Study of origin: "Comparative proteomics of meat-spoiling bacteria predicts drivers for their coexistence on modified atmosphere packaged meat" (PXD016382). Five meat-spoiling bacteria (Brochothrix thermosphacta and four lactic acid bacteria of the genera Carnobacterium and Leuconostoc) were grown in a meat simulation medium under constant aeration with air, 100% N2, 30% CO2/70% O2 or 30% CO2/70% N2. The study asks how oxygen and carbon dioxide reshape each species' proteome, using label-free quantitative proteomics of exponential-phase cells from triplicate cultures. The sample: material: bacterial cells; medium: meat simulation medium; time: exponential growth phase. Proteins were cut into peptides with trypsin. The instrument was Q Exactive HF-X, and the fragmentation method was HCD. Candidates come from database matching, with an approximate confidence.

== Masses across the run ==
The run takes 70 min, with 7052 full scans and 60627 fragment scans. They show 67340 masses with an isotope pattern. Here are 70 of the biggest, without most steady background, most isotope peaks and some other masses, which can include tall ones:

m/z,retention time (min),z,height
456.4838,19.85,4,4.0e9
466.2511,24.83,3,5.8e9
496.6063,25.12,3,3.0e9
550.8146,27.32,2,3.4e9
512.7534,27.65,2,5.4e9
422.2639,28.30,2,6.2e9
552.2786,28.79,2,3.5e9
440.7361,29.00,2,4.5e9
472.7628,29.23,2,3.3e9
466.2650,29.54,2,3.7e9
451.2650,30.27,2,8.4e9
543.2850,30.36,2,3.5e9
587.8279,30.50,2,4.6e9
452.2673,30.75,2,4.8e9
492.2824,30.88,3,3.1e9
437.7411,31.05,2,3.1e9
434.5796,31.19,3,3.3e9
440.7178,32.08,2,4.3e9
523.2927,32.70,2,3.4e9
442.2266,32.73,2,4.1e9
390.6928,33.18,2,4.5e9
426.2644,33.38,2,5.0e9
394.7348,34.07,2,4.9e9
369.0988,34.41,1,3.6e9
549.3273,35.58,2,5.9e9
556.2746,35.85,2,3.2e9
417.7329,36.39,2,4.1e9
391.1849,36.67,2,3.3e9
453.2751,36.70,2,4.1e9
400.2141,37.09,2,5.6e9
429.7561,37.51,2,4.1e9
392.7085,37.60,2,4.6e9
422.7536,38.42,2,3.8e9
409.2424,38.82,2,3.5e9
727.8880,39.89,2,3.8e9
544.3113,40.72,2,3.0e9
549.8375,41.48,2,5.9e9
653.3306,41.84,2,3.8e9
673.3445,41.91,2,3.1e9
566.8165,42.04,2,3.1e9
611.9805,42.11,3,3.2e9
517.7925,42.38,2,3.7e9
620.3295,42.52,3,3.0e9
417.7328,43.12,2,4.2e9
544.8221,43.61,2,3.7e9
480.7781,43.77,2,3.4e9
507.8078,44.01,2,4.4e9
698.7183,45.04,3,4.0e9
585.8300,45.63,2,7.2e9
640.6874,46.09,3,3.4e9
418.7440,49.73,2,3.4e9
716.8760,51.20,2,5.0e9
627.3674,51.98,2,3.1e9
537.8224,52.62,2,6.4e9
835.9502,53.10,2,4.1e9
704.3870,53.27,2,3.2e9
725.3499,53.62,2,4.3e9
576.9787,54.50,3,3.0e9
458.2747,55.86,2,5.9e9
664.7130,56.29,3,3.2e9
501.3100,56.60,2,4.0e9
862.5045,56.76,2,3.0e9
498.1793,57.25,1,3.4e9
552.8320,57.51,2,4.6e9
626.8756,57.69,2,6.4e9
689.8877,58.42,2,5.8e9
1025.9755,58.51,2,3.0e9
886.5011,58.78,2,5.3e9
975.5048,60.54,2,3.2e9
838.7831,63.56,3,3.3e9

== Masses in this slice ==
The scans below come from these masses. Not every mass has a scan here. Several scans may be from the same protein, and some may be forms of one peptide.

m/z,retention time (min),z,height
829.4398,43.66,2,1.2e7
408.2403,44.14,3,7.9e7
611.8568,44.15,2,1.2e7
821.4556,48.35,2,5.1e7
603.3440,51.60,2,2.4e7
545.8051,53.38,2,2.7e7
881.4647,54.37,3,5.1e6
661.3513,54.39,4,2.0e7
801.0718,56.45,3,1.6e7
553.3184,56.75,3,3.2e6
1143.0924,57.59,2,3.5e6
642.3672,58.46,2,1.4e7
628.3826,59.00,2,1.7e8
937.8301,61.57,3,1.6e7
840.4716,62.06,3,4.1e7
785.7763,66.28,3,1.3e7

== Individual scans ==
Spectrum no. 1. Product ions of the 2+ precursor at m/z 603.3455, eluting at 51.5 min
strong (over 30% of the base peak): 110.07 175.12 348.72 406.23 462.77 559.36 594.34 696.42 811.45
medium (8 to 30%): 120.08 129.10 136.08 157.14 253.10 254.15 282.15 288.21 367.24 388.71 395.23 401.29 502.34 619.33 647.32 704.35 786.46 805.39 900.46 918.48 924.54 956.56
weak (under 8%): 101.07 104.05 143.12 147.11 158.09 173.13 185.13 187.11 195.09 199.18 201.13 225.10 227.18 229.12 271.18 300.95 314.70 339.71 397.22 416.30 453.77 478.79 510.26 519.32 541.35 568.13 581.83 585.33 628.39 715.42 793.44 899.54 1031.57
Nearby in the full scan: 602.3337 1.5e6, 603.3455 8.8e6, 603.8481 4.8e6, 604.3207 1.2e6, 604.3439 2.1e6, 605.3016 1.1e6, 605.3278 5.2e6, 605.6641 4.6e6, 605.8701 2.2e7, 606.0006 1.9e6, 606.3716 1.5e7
Hits:
1) (-17.03)-QGILDHGTLLR (almost certain)
Protein: Glutamyl aminopeptidase (pepA, A0AB35G036)
Peak labels:
559.36,y5
348.72,y6²⁺
696.42,y6
594.34,precursor-H2O²⁺
811.45,y7
175.12,y1
406.23,y7²⁺
110.07,imm(H)
462.77,y8²⁺
647.32,b6
254.15,a3
502.34,y4
619.33,a6
367.24,a4
401.29,y3
288.21,y2
924.54,y8
918.48,b9
282.15,b3
395.23,b4
805.39,b8
253.10,int. DH
900.46,b9-H2O
704.35,b7
397.22,y7-H2O²⁺
1031.57,b10
225.10,int. DH-CO
519.32,y9²⁺
453.77,y8-H2O²⁺
229.12,int. LD
158.09,y1-NH3
510.26,b5
339.71,y6-H2O²⁺
271.18,y2-NH3
201.13,int. LD-CO
199.18,int. IL-CO
101.07,imm(Q)
541.35,y5-H2O
793.44,y7-H2O
227.18,int. IL
195.09,int. HG

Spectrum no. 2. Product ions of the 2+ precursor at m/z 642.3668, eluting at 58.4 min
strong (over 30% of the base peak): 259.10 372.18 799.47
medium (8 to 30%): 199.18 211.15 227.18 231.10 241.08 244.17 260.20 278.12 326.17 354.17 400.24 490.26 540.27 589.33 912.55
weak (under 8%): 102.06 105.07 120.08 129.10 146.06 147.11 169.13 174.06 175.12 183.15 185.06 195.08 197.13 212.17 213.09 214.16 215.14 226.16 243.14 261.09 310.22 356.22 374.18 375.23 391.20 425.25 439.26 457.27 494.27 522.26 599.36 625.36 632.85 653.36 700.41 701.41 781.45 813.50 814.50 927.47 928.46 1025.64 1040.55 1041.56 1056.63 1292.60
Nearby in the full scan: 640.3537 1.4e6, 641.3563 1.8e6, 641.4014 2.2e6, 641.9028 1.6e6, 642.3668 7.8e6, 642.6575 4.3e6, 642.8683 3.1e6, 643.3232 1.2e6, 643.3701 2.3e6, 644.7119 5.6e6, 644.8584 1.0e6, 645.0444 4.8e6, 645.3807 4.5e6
Hits:
1) EELLPLVDDIK (almost certain)
Protein: Glutamyl aminopeptidase (pepA, A0AB35G036)
Peak labels:
799.47,y7
259.10,b2
372.18,b3
354.17,b3-H2O
540.27,int. PLVDD
231.10,a2
199.18,int. LL-CO
400.24,y7²⁺
912.55,y8
241.08,b2-H2O
260.20,y2
490.26,y4
589.33,y5
227.18,int. LL
211.15,int. LP
653.36,int. PLVDDI
147.11,y1
129.10,y1-H2O
1025.64,y9
356.22,int. ELL
183.15,int. LP-CO
310.22,int. PLV
243.14,int. EL
425.25,int. PLVD
375.23,y3
102.06,a1
215.14,int. EL-CO
781.45,y7-H2O

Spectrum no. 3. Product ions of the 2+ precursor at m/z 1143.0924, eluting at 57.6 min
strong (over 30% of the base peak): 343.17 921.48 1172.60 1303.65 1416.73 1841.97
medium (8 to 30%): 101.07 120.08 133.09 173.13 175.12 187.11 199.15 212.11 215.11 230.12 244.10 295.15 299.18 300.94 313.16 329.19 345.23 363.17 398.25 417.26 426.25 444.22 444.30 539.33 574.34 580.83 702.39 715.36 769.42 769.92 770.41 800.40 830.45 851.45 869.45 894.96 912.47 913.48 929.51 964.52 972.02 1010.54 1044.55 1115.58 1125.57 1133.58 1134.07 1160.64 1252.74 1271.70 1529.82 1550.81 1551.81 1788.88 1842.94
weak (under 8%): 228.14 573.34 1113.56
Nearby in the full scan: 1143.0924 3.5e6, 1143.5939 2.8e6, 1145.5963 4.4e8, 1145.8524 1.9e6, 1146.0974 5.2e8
Hits:
1) DVQTPNTLIMGADVQEEVGLR (almost certain)
Protein: Glutamyl aminopeptidase (pepA, A0AB35G036)
Peak labels:
1303.65,y12
1172.60,y11
1416.73,y13
1841.97,y17
343.17,b3
921.48,y17²⁺
444.22,b4
345.23,y3
313.16,int. TPN
1044.55,y9
230.12,int. QT
175.12,y1
964.52,b9-H2O
212.11,int. PN
1115.58,y10
929.51,y8
1529.82,y14
215.11,b2
101.07,imm(Q)
539.33,int. PNTLI
830.45,y7
244.10,int. GAD
187.11,a2
912.47,y17-H2O²⁺
851.45,b8-H2O
972.02,y18²⁺
702.39,y6
329.19,int. VQT
295.15,int. TPN-H2O
869.45,b8
444.30,y4
228.14,int. VQ
1113.56,b10
573.34,y5

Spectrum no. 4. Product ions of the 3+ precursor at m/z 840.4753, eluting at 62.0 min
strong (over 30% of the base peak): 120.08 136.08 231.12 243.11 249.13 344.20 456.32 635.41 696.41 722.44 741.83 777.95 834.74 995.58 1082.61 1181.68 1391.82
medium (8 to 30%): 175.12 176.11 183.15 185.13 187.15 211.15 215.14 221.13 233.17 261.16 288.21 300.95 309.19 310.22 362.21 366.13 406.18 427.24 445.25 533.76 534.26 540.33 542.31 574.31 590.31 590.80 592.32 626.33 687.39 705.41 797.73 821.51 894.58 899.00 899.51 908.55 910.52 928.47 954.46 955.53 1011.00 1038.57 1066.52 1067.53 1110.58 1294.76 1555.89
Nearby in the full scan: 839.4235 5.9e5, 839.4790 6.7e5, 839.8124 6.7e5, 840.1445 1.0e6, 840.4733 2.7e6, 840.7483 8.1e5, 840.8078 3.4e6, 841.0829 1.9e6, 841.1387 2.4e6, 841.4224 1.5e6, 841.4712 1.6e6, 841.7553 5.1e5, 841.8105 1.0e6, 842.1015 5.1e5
Hits:
1) FTLFTINGAYPIVSSSVSPHLLR (almost certain)
Protein: Glutamyl aminopeptidase (pepA, A0AB35G036)
Peak labels:
1082.61,y10
1391.82,y13
344.20,b3-H2O
696.41,y13²⁺
722.44,y6
1181.68,y11
635.41,y5
231.12,b2-H2O
136.08,imm(Y)
995.58,y9
777.95,y14²⁺
243.11,int. NGA
249.13,b2
120.08,imm(F)
908.55,y8
362.21,b3
175.12,y1
592.32,b5-H2O
183.15,int. PI-CO
221.13,a2
211.15,int. PI
406.18,int. NGAY
821.51,y7
310.22,int. PIV
899.51,y17²⁺ iso1
215.14,int. TL
899.00,y17²⁺
1110.58,b10-H2O
187.15,int. TL-CO
1294.76,y12
288.21,y2
261.16,y4-NH3²⁺
705.41,b6-H2O

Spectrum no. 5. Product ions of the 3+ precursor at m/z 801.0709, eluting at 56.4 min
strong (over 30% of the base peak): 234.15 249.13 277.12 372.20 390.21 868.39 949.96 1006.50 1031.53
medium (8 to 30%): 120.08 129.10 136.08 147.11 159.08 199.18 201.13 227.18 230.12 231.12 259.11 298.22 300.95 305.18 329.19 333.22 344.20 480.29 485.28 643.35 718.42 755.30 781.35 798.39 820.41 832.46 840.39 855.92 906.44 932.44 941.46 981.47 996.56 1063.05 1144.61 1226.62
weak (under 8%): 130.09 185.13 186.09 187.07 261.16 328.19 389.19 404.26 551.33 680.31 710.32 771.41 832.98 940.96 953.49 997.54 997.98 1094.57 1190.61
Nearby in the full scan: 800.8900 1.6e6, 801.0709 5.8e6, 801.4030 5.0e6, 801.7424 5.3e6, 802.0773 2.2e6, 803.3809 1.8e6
Hits:
1) EFLLSTAEDNHIPYQYFVSK (almost certain)
Protein: Glutamyl aminopeptidase (pepA, A0AB35G036)
Peak labels:
277.12,b2
1031.53,y8
249.13,a2
949.96,y16²⁺
372.20,b3-H2O
390.21,b3
234.15,y2
1006.50,y17²⁺
120.08,imm(F)
906.44,y15²⁺
259.11,b2-H2O
1063.05,y18²⁺
147.11,y1
199.18,int. LL-CO
855.92,y14²⁺
333.22,y3
941.46,y16-NH3²⁺
1144.61,y9
480.29,y4
129.10,y1-H2O
643.35,y5
485.28,b4-H2O
227.18,int. LL
136.08,imm(Y)
201.13,int. LS
820.41,y13²⁺
798.39,int. PYQYFV
389.19,int. PYQ
997.98,y17-NH3²⁺
940.96,y16-H2O²⁺
771.41,y6
261.16,int. FL
130.09,y1-NH3

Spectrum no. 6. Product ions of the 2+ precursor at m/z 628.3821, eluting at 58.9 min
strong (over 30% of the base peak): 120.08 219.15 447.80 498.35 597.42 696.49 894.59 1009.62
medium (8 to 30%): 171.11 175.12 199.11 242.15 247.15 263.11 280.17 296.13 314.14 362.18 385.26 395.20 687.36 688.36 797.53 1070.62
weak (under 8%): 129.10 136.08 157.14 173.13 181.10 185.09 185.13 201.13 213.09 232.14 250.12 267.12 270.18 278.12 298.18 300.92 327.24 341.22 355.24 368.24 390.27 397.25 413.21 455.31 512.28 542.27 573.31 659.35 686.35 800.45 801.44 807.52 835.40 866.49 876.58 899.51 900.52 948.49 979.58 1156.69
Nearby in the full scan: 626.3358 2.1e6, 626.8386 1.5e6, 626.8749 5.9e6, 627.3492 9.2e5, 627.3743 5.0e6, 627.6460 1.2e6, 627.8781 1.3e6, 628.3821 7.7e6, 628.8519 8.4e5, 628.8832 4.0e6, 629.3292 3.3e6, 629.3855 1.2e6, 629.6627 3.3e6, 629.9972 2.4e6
Hits:
1) VFDPTVVLPLR (almost certain)
Protein: Glutamyl aminopeptidase (pepA, A0AB35G036)
Peak labels:
894.59,y8
597.42,y5
219.15,a2
1009.62,y9
447.80,y8²⁺
120.08,imm(F)
696.49,y6
498.35,y4
247.15,b2
385.26,y3
797.53,y7
362.18,b3
199.11,int. PT
296.13,int. DPT-H2O
171.11,int. PT-CO
263.11,int. FD
175.12,y1
314.14,int. DPT
280.17,int. PTV-H2O
298.18,int. PTV
181.10,int. PT-H2O
397.25,int. PTVV
1156.69,y10
413.21,int. DPTV
185.09,int. DP-CO
876.58,y8-H2O
659.35,b6
201.13,int. TV
390.27,y7-H2O²⁺
213.09,int. DP
173.13,int. TV-CO
368.24,y3-NH3
542.27,b5-H2O

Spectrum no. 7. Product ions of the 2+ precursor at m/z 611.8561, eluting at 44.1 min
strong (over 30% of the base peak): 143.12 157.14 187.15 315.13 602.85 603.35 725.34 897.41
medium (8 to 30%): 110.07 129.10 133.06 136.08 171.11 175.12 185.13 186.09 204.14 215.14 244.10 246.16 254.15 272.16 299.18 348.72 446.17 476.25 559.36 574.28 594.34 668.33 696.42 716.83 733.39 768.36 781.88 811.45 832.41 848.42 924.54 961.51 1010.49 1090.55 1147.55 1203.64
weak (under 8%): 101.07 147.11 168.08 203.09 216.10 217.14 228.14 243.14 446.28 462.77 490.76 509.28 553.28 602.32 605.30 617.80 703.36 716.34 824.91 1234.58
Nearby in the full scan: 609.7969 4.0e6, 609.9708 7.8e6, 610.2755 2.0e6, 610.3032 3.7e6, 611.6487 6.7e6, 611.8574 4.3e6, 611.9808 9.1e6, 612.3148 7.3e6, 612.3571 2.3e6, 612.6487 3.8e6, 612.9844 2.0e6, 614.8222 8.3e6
Relative to scan 1, this peptide measures about 17.02 Da heavier. Shared peaks include that scan's y1, y5, y6, y6²⁺, y7, y8 and y8²⁺. Moved by the same mass: that scan's b3 to 299.18.
Hits:
1) QGILDHGTLLR (almost certain)
Protein: Glutamyl aminopeptidase (pepA, A0AB35G036)
Peak labels:
603.35,precursor-NH3²⁺
602.85,precursor-H2O²⁺
696.42,y6
175.12,y1
559.36,y5
110.07,imm(H)
811.45,y7
924.54,y8
299.18,b3
186.09,b2
348.72,y6²⁺
101.07,a1
509.28,b5-H2O
703.36,b7-H2O
462.77,y8²⁺
168.08,b2-H2O
Likely also present: GITINTSHIEYETEAR, 3+, precursor 611.97. Ions: b2 171.11, y2 246.16, b3 272.16, y4 476.25, y5 605.30, y6 768.36, y7 897.41, y8 1010.49, y9 1147.55, y10 1234.58

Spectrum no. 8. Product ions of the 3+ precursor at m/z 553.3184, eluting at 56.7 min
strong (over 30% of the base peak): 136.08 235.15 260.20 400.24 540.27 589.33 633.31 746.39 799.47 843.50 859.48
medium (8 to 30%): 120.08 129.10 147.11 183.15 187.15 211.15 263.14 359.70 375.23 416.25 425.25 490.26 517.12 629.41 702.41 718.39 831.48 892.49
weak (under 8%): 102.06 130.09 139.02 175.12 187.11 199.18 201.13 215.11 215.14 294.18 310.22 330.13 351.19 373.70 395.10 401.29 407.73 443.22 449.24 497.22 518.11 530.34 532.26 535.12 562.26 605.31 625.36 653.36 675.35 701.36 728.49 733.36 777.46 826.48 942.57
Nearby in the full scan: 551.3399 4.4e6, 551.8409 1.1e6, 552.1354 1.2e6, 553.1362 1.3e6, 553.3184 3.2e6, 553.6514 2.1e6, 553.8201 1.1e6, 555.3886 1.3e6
Compared with scan 2, this peptide measures about 374.21 Da heavier. Recurring here: scan 2's y1, y2, y3, y4, y5, y7 and y7²⁺. Shifted by that mass: that scan's b2 to 633.31 (b5 here), b3 to 746.39 (b6 here).
Hits:
1) AFREELLPLVDDIK (almost certain)
Protein: Glutamyl aminopeptidase (pepA, A0AB35G036)
Peak labels:
746.39,b6
799.47,y7
859.48,b7
400.24,y7²⁺
633.31,b5
260.20,y2
540.27,int. PLVDD
589.33,y5
183.15,int. LP-CO
831.48,a7
702.41,y6
211.15,int. LP
147.11,y1
129.10,y1-H2O
120.08,imm(F)
718.39,a6
490.26,y4
375.23,y3
425.25,int. PLVD
187.11,int. VD-CO
130.09,y1-NH3
443.22,int. LVDD
653.36,int. PLVDDI
330.13,int. VDD
310.22,int. PLV
605.31,a5
102.06,imm(E)
373.70,b6²⁺
215.11,int. VD

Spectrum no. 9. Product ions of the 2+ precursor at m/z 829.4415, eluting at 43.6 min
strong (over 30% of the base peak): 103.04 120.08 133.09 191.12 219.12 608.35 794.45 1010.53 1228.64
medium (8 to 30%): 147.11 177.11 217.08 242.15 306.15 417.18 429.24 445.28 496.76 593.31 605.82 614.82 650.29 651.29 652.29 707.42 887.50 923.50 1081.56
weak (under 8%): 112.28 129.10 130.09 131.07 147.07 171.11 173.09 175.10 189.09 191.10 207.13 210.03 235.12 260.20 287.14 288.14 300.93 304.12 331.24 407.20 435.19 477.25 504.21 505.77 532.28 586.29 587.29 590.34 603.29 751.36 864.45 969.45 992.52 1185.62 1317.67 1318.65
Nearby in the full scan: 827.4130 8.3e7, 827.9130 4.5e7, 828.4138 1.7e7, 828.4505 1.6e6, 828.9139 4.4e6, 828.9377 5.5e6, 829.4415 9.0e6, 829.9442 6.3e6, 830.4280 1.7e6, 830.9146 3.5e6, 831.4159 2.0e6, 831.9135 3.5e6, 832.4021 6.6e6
Hits:
1) VAAVGGW(+15.99)NPTVISSQR (less likely)
Protein: Glutamyl aminopeptidase (pepA, A0AB35G036), if the peptide is right
Peak labels:
887.50,y8
593.31,y10-H2O²⁺
242.15,b3
1317.67,y12
590.34,y5
1185.62,y10-H2O
477.25,y4
171.11,b2

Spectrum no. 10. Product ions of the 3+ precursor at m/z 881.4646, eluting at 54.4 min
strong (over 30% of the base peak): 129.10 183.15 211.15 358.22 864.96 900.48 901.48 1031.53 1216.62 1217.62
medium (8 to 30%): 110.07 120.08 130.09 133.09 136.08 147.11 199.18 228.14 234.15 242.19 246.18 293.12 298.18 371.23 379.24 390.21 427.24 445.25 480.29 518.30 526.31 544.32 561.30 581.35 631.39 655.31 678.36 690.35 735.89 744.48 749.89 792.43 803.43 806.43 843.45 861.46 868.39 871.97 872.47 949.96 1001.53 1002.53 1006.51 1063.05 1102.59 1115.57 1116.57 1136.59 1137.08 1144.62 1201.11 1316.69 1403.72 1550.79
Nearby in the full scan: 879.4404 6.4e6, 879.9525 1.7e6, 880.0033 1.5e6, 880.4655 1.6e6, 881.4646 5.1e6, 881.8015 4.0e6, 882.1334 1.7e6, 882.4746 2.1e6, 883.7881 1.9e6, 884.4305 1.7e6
Relative to scan 5, this peptide measures about 241.18 Da heavier. Shared peaks include that scan's y1, y2, y4, y8, y9, y16²⁺, y17²⁺ and y18²⁺. Shifted by that mass: scan 5's b2 to 518.30 (b4 here), b3 to 631.39 (b5 here).
Hits:
1) LKEFLLSTAEDNHIPYQYFVSK (highly likely)
Protein: Glutamyl aminopeptidase (pepA, A0AB35G036)
Peak labels:
129.10,y1-H2O
1031.53,y8
242.19,b2
749.89,b13²⁺
147.11,y1
120.08,imm(F)
1006.51,y17²⁺
1201.11,y20²⁺
234.15,y2
371.23,b3
110.07,imm(H)
949.96,y16²⁺
1136.59,y19²⁺
631.39,b5
518.30,b4
130.09,y1-NH3
744.48,b6
480.29,y4
1144.62,y9
136.08,imm(Y)
390.21,int. EFL
806.43,b14²⁺
1063.05,y18²⁺

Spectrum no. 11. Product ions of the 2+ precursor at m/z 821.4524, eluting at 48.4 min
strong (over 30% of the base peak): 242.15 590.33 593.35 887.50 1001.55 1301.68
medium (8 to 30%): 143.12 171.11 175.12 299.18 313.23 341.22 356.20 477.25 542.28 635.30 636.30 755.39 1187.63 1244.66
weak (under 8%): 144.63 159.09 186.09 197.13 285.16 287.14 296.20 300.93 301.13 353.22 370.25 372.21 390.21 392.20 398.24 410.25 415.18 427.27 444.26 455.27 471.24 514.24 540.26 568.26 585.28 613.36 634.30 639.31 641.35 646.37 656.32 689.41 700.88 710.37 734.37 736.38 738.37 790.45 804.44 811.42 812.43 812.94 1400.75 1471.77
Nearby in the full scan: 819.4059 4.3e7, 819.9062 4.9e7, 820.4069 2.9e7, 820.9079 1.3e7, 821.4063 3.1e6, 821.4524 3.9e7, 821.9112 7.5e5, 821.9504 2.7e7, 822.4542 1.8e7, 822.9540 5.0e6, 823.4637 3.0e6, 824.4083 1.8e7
Hits:
1) VAAVGGWNPTVISSQR (almost certain)
Protein: Glutamyl aminopeptidase (pepA, A0AB35G036)
Peak labels:
887.50,y8
1301.68,y12
242.15,b3
1001.55,y9
590.33,y5
477.25,y4
171.11,b2
313.23,a4
1244.66,y11
1187.63,y10
143.12,a2
299.18,int. AAVG
755.39,b8
341.22,b4
175.12,y1
812.94,precursor-NH3²⁺
641.35,b7
285.16,int. AVGG
1400.75,y13
613.36,a7
689.41,y6
738.37,b8-NH3
790.45,y7
390.21,y3
301.13,int. WN
415.18,int. GGWN
159.09,imm(W)
370.25,a5
700.88,y13²⁺
427.27,a6
455.27,b6
444.26,y8²⁺
398.24,b5
1471.77,y14

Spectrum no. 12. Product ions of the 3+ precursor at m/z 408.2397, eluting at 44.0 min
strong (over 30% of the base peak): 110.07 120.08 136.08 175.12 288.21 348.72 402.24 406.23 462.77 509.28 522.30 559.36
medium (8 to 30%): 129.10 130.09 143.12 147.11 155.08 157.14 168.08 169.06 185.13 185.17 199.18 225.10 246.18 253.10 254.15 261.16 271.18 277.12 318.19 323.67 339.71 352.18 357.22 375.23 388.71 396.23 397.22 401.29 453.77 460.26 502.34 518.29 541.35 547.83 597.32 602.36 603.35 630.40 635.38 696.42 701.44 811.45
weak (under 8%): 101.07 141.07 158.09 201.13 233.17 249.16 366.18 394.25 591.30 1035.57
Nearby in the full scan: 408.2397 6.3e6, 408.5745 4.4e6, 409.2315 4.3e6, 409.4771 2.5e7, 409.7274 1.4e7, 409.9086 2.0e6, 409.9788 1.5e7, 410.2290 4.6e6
Same neutral mass as scan 7, at another charge and at about the same time. The peaks in common include that scan's y1, y5, y6, y6²⁺, y7 and y8²⁺.
Hits:
1) QGILDHGTLLR (almost certain)
Protein: Glutamyl aminopeptidase (pepA, A0AB35G036)
Peak labels:
559.36,y5
110.07,imm(H)
348.72,y6²⁺
462.77,y8²⁺
406.23,y7²⁺
402.24,precursor-H2O³⁺
509.28,b5-H2O
175.12,y1
288.21,y2
453.77,y8-H2O²⁺
253.10,int. DH
502.34,y4
397.22,y7-H2O²⁺
225.10,int. DH-CO
323.67,b6-H2O²⁺
696.42,y6
401.29,y3
169.06,b2-NH3
168.08,b2-H2O
811.45,y7
271.18,a3
352.18,b7-H2O²⁺
547.83,y10²⁺
339.71,y6-H2O²⁺
541.35,y5-H2O
366.18,int. LDH
101.07,a1
158.09,a2
394.25,b4-H2O

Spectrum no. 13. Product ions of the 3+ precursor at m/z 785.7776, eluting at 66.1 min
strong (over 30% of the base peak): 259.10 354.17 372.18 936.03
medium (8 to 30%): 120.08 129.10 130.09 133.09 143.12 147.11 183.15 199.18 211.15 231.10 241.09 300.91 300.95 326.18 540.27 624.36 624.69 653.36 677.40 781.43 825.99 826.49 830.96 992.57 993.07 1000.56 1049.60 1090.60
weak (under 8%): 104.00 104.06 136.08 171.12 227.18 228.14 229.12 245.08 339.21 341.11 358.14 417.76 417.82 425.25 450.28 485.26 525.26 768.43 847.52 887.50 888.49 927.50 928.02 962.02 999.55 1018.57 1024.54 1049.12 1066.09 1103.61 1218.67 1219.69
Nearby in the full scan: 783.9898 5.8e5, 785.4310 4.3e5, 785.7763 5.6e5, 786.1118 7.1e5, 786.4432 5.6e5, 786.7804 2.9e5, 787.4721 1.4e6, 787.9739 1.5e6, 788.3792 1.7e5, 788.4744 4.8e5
Against scan 2, this peptide measures about 1071.59 Da heavier. Shared peaks include scan 2's b2, b3 and y1. Shifted by that mass, divided by the ion's charge: that scan's y7²⁺ to 936.03 (y18²⁺ here).
Hits:
1) EELLPLVDDIKQDGLGGIFGVK (almost certain)
Protein: Glutamyl aminopeptidase (pepA, A0AB35G036)
Peak labels:
936.03,y18²⁺
372.18,b3
259.10,b2
354.17,b3-H2O
183.15,int. LP-CO
211.15,int. LP
231.10,a2
129.10,y1-H2O
993.07,y19²⁺ iso1
540.27,int. PLVDD
624.36,b11-H2O²⁺
781.43,y15²⁺
830.96,y16²⁺
1090.60,y11
241.09,b2-H2O
199.18,int. LL-CO
143.12,int. GL-CO
992.57,y19²⁺
120.08,imm(F)
677.40,y7
653.36,int. PLVDDI
130.09,y1-NH3
147.11,y1
485.26,b4
425.25,int. PLVD
228.14,int. GLG
847.52,y9
227.18,int. LL
1024.54,b9
450.28,y4
887.50,y17²⁺
229.12,int. DI
339.21,y7²⁺
1049.12,y20²⁺
171.12,int. GL

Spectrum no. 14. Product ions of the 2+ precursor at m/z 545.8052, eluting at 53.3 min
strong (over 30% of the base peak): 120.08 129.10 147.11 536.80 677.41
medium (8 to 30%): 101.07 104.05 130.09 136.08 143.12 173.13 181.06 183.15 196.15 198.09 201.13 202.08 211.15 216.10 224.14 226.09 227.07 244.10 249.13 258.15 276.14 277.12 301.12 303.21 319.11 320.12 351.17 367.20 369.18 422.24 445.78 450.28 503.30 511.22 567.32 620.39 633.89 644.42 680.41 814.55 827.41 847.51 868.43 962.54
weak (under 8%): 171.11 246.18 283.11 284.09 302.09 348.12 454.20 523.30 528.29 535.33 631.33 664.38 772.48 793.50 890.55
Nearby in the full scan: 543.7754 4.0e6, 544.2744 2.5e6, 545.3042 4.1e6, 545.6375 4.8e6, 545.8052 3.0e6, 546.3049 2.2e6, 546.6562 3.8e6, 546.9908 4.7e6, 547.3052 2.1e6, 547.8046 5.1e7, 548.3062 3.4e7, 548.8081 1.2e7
Relative to scan 13, this peptide measures about 1264.72 Da lighter. Shared peaks include that scan's y1, y4, y7 and y9.
Hits:
1) QDGLGGIFGVK (almost certain)
Protein: Glutamyl aminopeptidase (pepA, A0AB35G036)
Peak labels:
677.41,y7
120.08,imm(F)
536.80,precursor-H2O²⁺
147.11,y1
129.10,y1-H2O
130.09,y1-NH3
847.51,y9
450.28,y4
303.21,y3
620.39,y6
143.12,int. GL-CO
227.07,b2-NH3
244.10,b2
101.07,a1
827.41,b9-H2O
962.54,y10
301.12,b3
226.09,b2-H2O
216.10,a2
511.22,b6-NH3
171.11,int. GL
454.20,b5-NH3
284.09,b3-NH3
283.11,b3-H2O
246.18,y2

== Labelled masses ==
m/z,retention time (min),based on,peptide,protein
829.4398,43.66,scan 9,VAAVGGW(+15.99)NPTVISSQR (only a guess),"pepA, if the peptide is right"
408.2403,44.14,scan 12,QGILDHGTLLR,pepA
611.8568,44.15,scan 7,QGILDHGTLLR,pepA
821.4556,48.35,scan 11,VAAVGGWNPTVISSQR,pepA
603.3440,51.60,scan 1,(-17.03)-QGILDHGTLLR,pepA
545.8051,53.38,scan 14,QDGLGGIFGVK,pepA
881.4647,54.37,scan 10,LKEFLLSTAEDNHIPYQYFVSK,pepA
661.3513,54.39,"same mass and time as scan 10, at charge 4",LKEFLLSTAEDNHIPYQYFVSK,pepA
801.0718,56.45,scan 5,EFLLSTAEDNHIPYQYFVSK,pepA
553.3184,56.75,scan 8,AFREELLPLVDDIK,pepA
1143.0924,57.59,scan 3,DVQTPNTLIMGADVQEEVGLR,pepA
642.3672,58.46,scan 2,EELLPLVDDIK,pepA
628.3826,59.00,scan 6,VFDPTVVLPLR,pepA
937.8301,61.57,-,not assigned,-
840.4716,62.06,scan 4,FTLFTINGAYPIVSSSVSPHLLR,pepA
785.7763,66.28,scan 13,EELLPLVDDIKQDGLGGIFGVK,pepA

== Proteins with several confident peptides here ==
- Scans 1, 2, 3, 4, 5, 6, 7, 8, 10, 11, 12, 13 and 14: 11 peptides of Glutamyl aminopeptidase (pepA, A0AB35G036). These scans cover residues 28-52, 86-124, 199-219 and 251-294 of its 358 residues. Scan 9 may belong here too.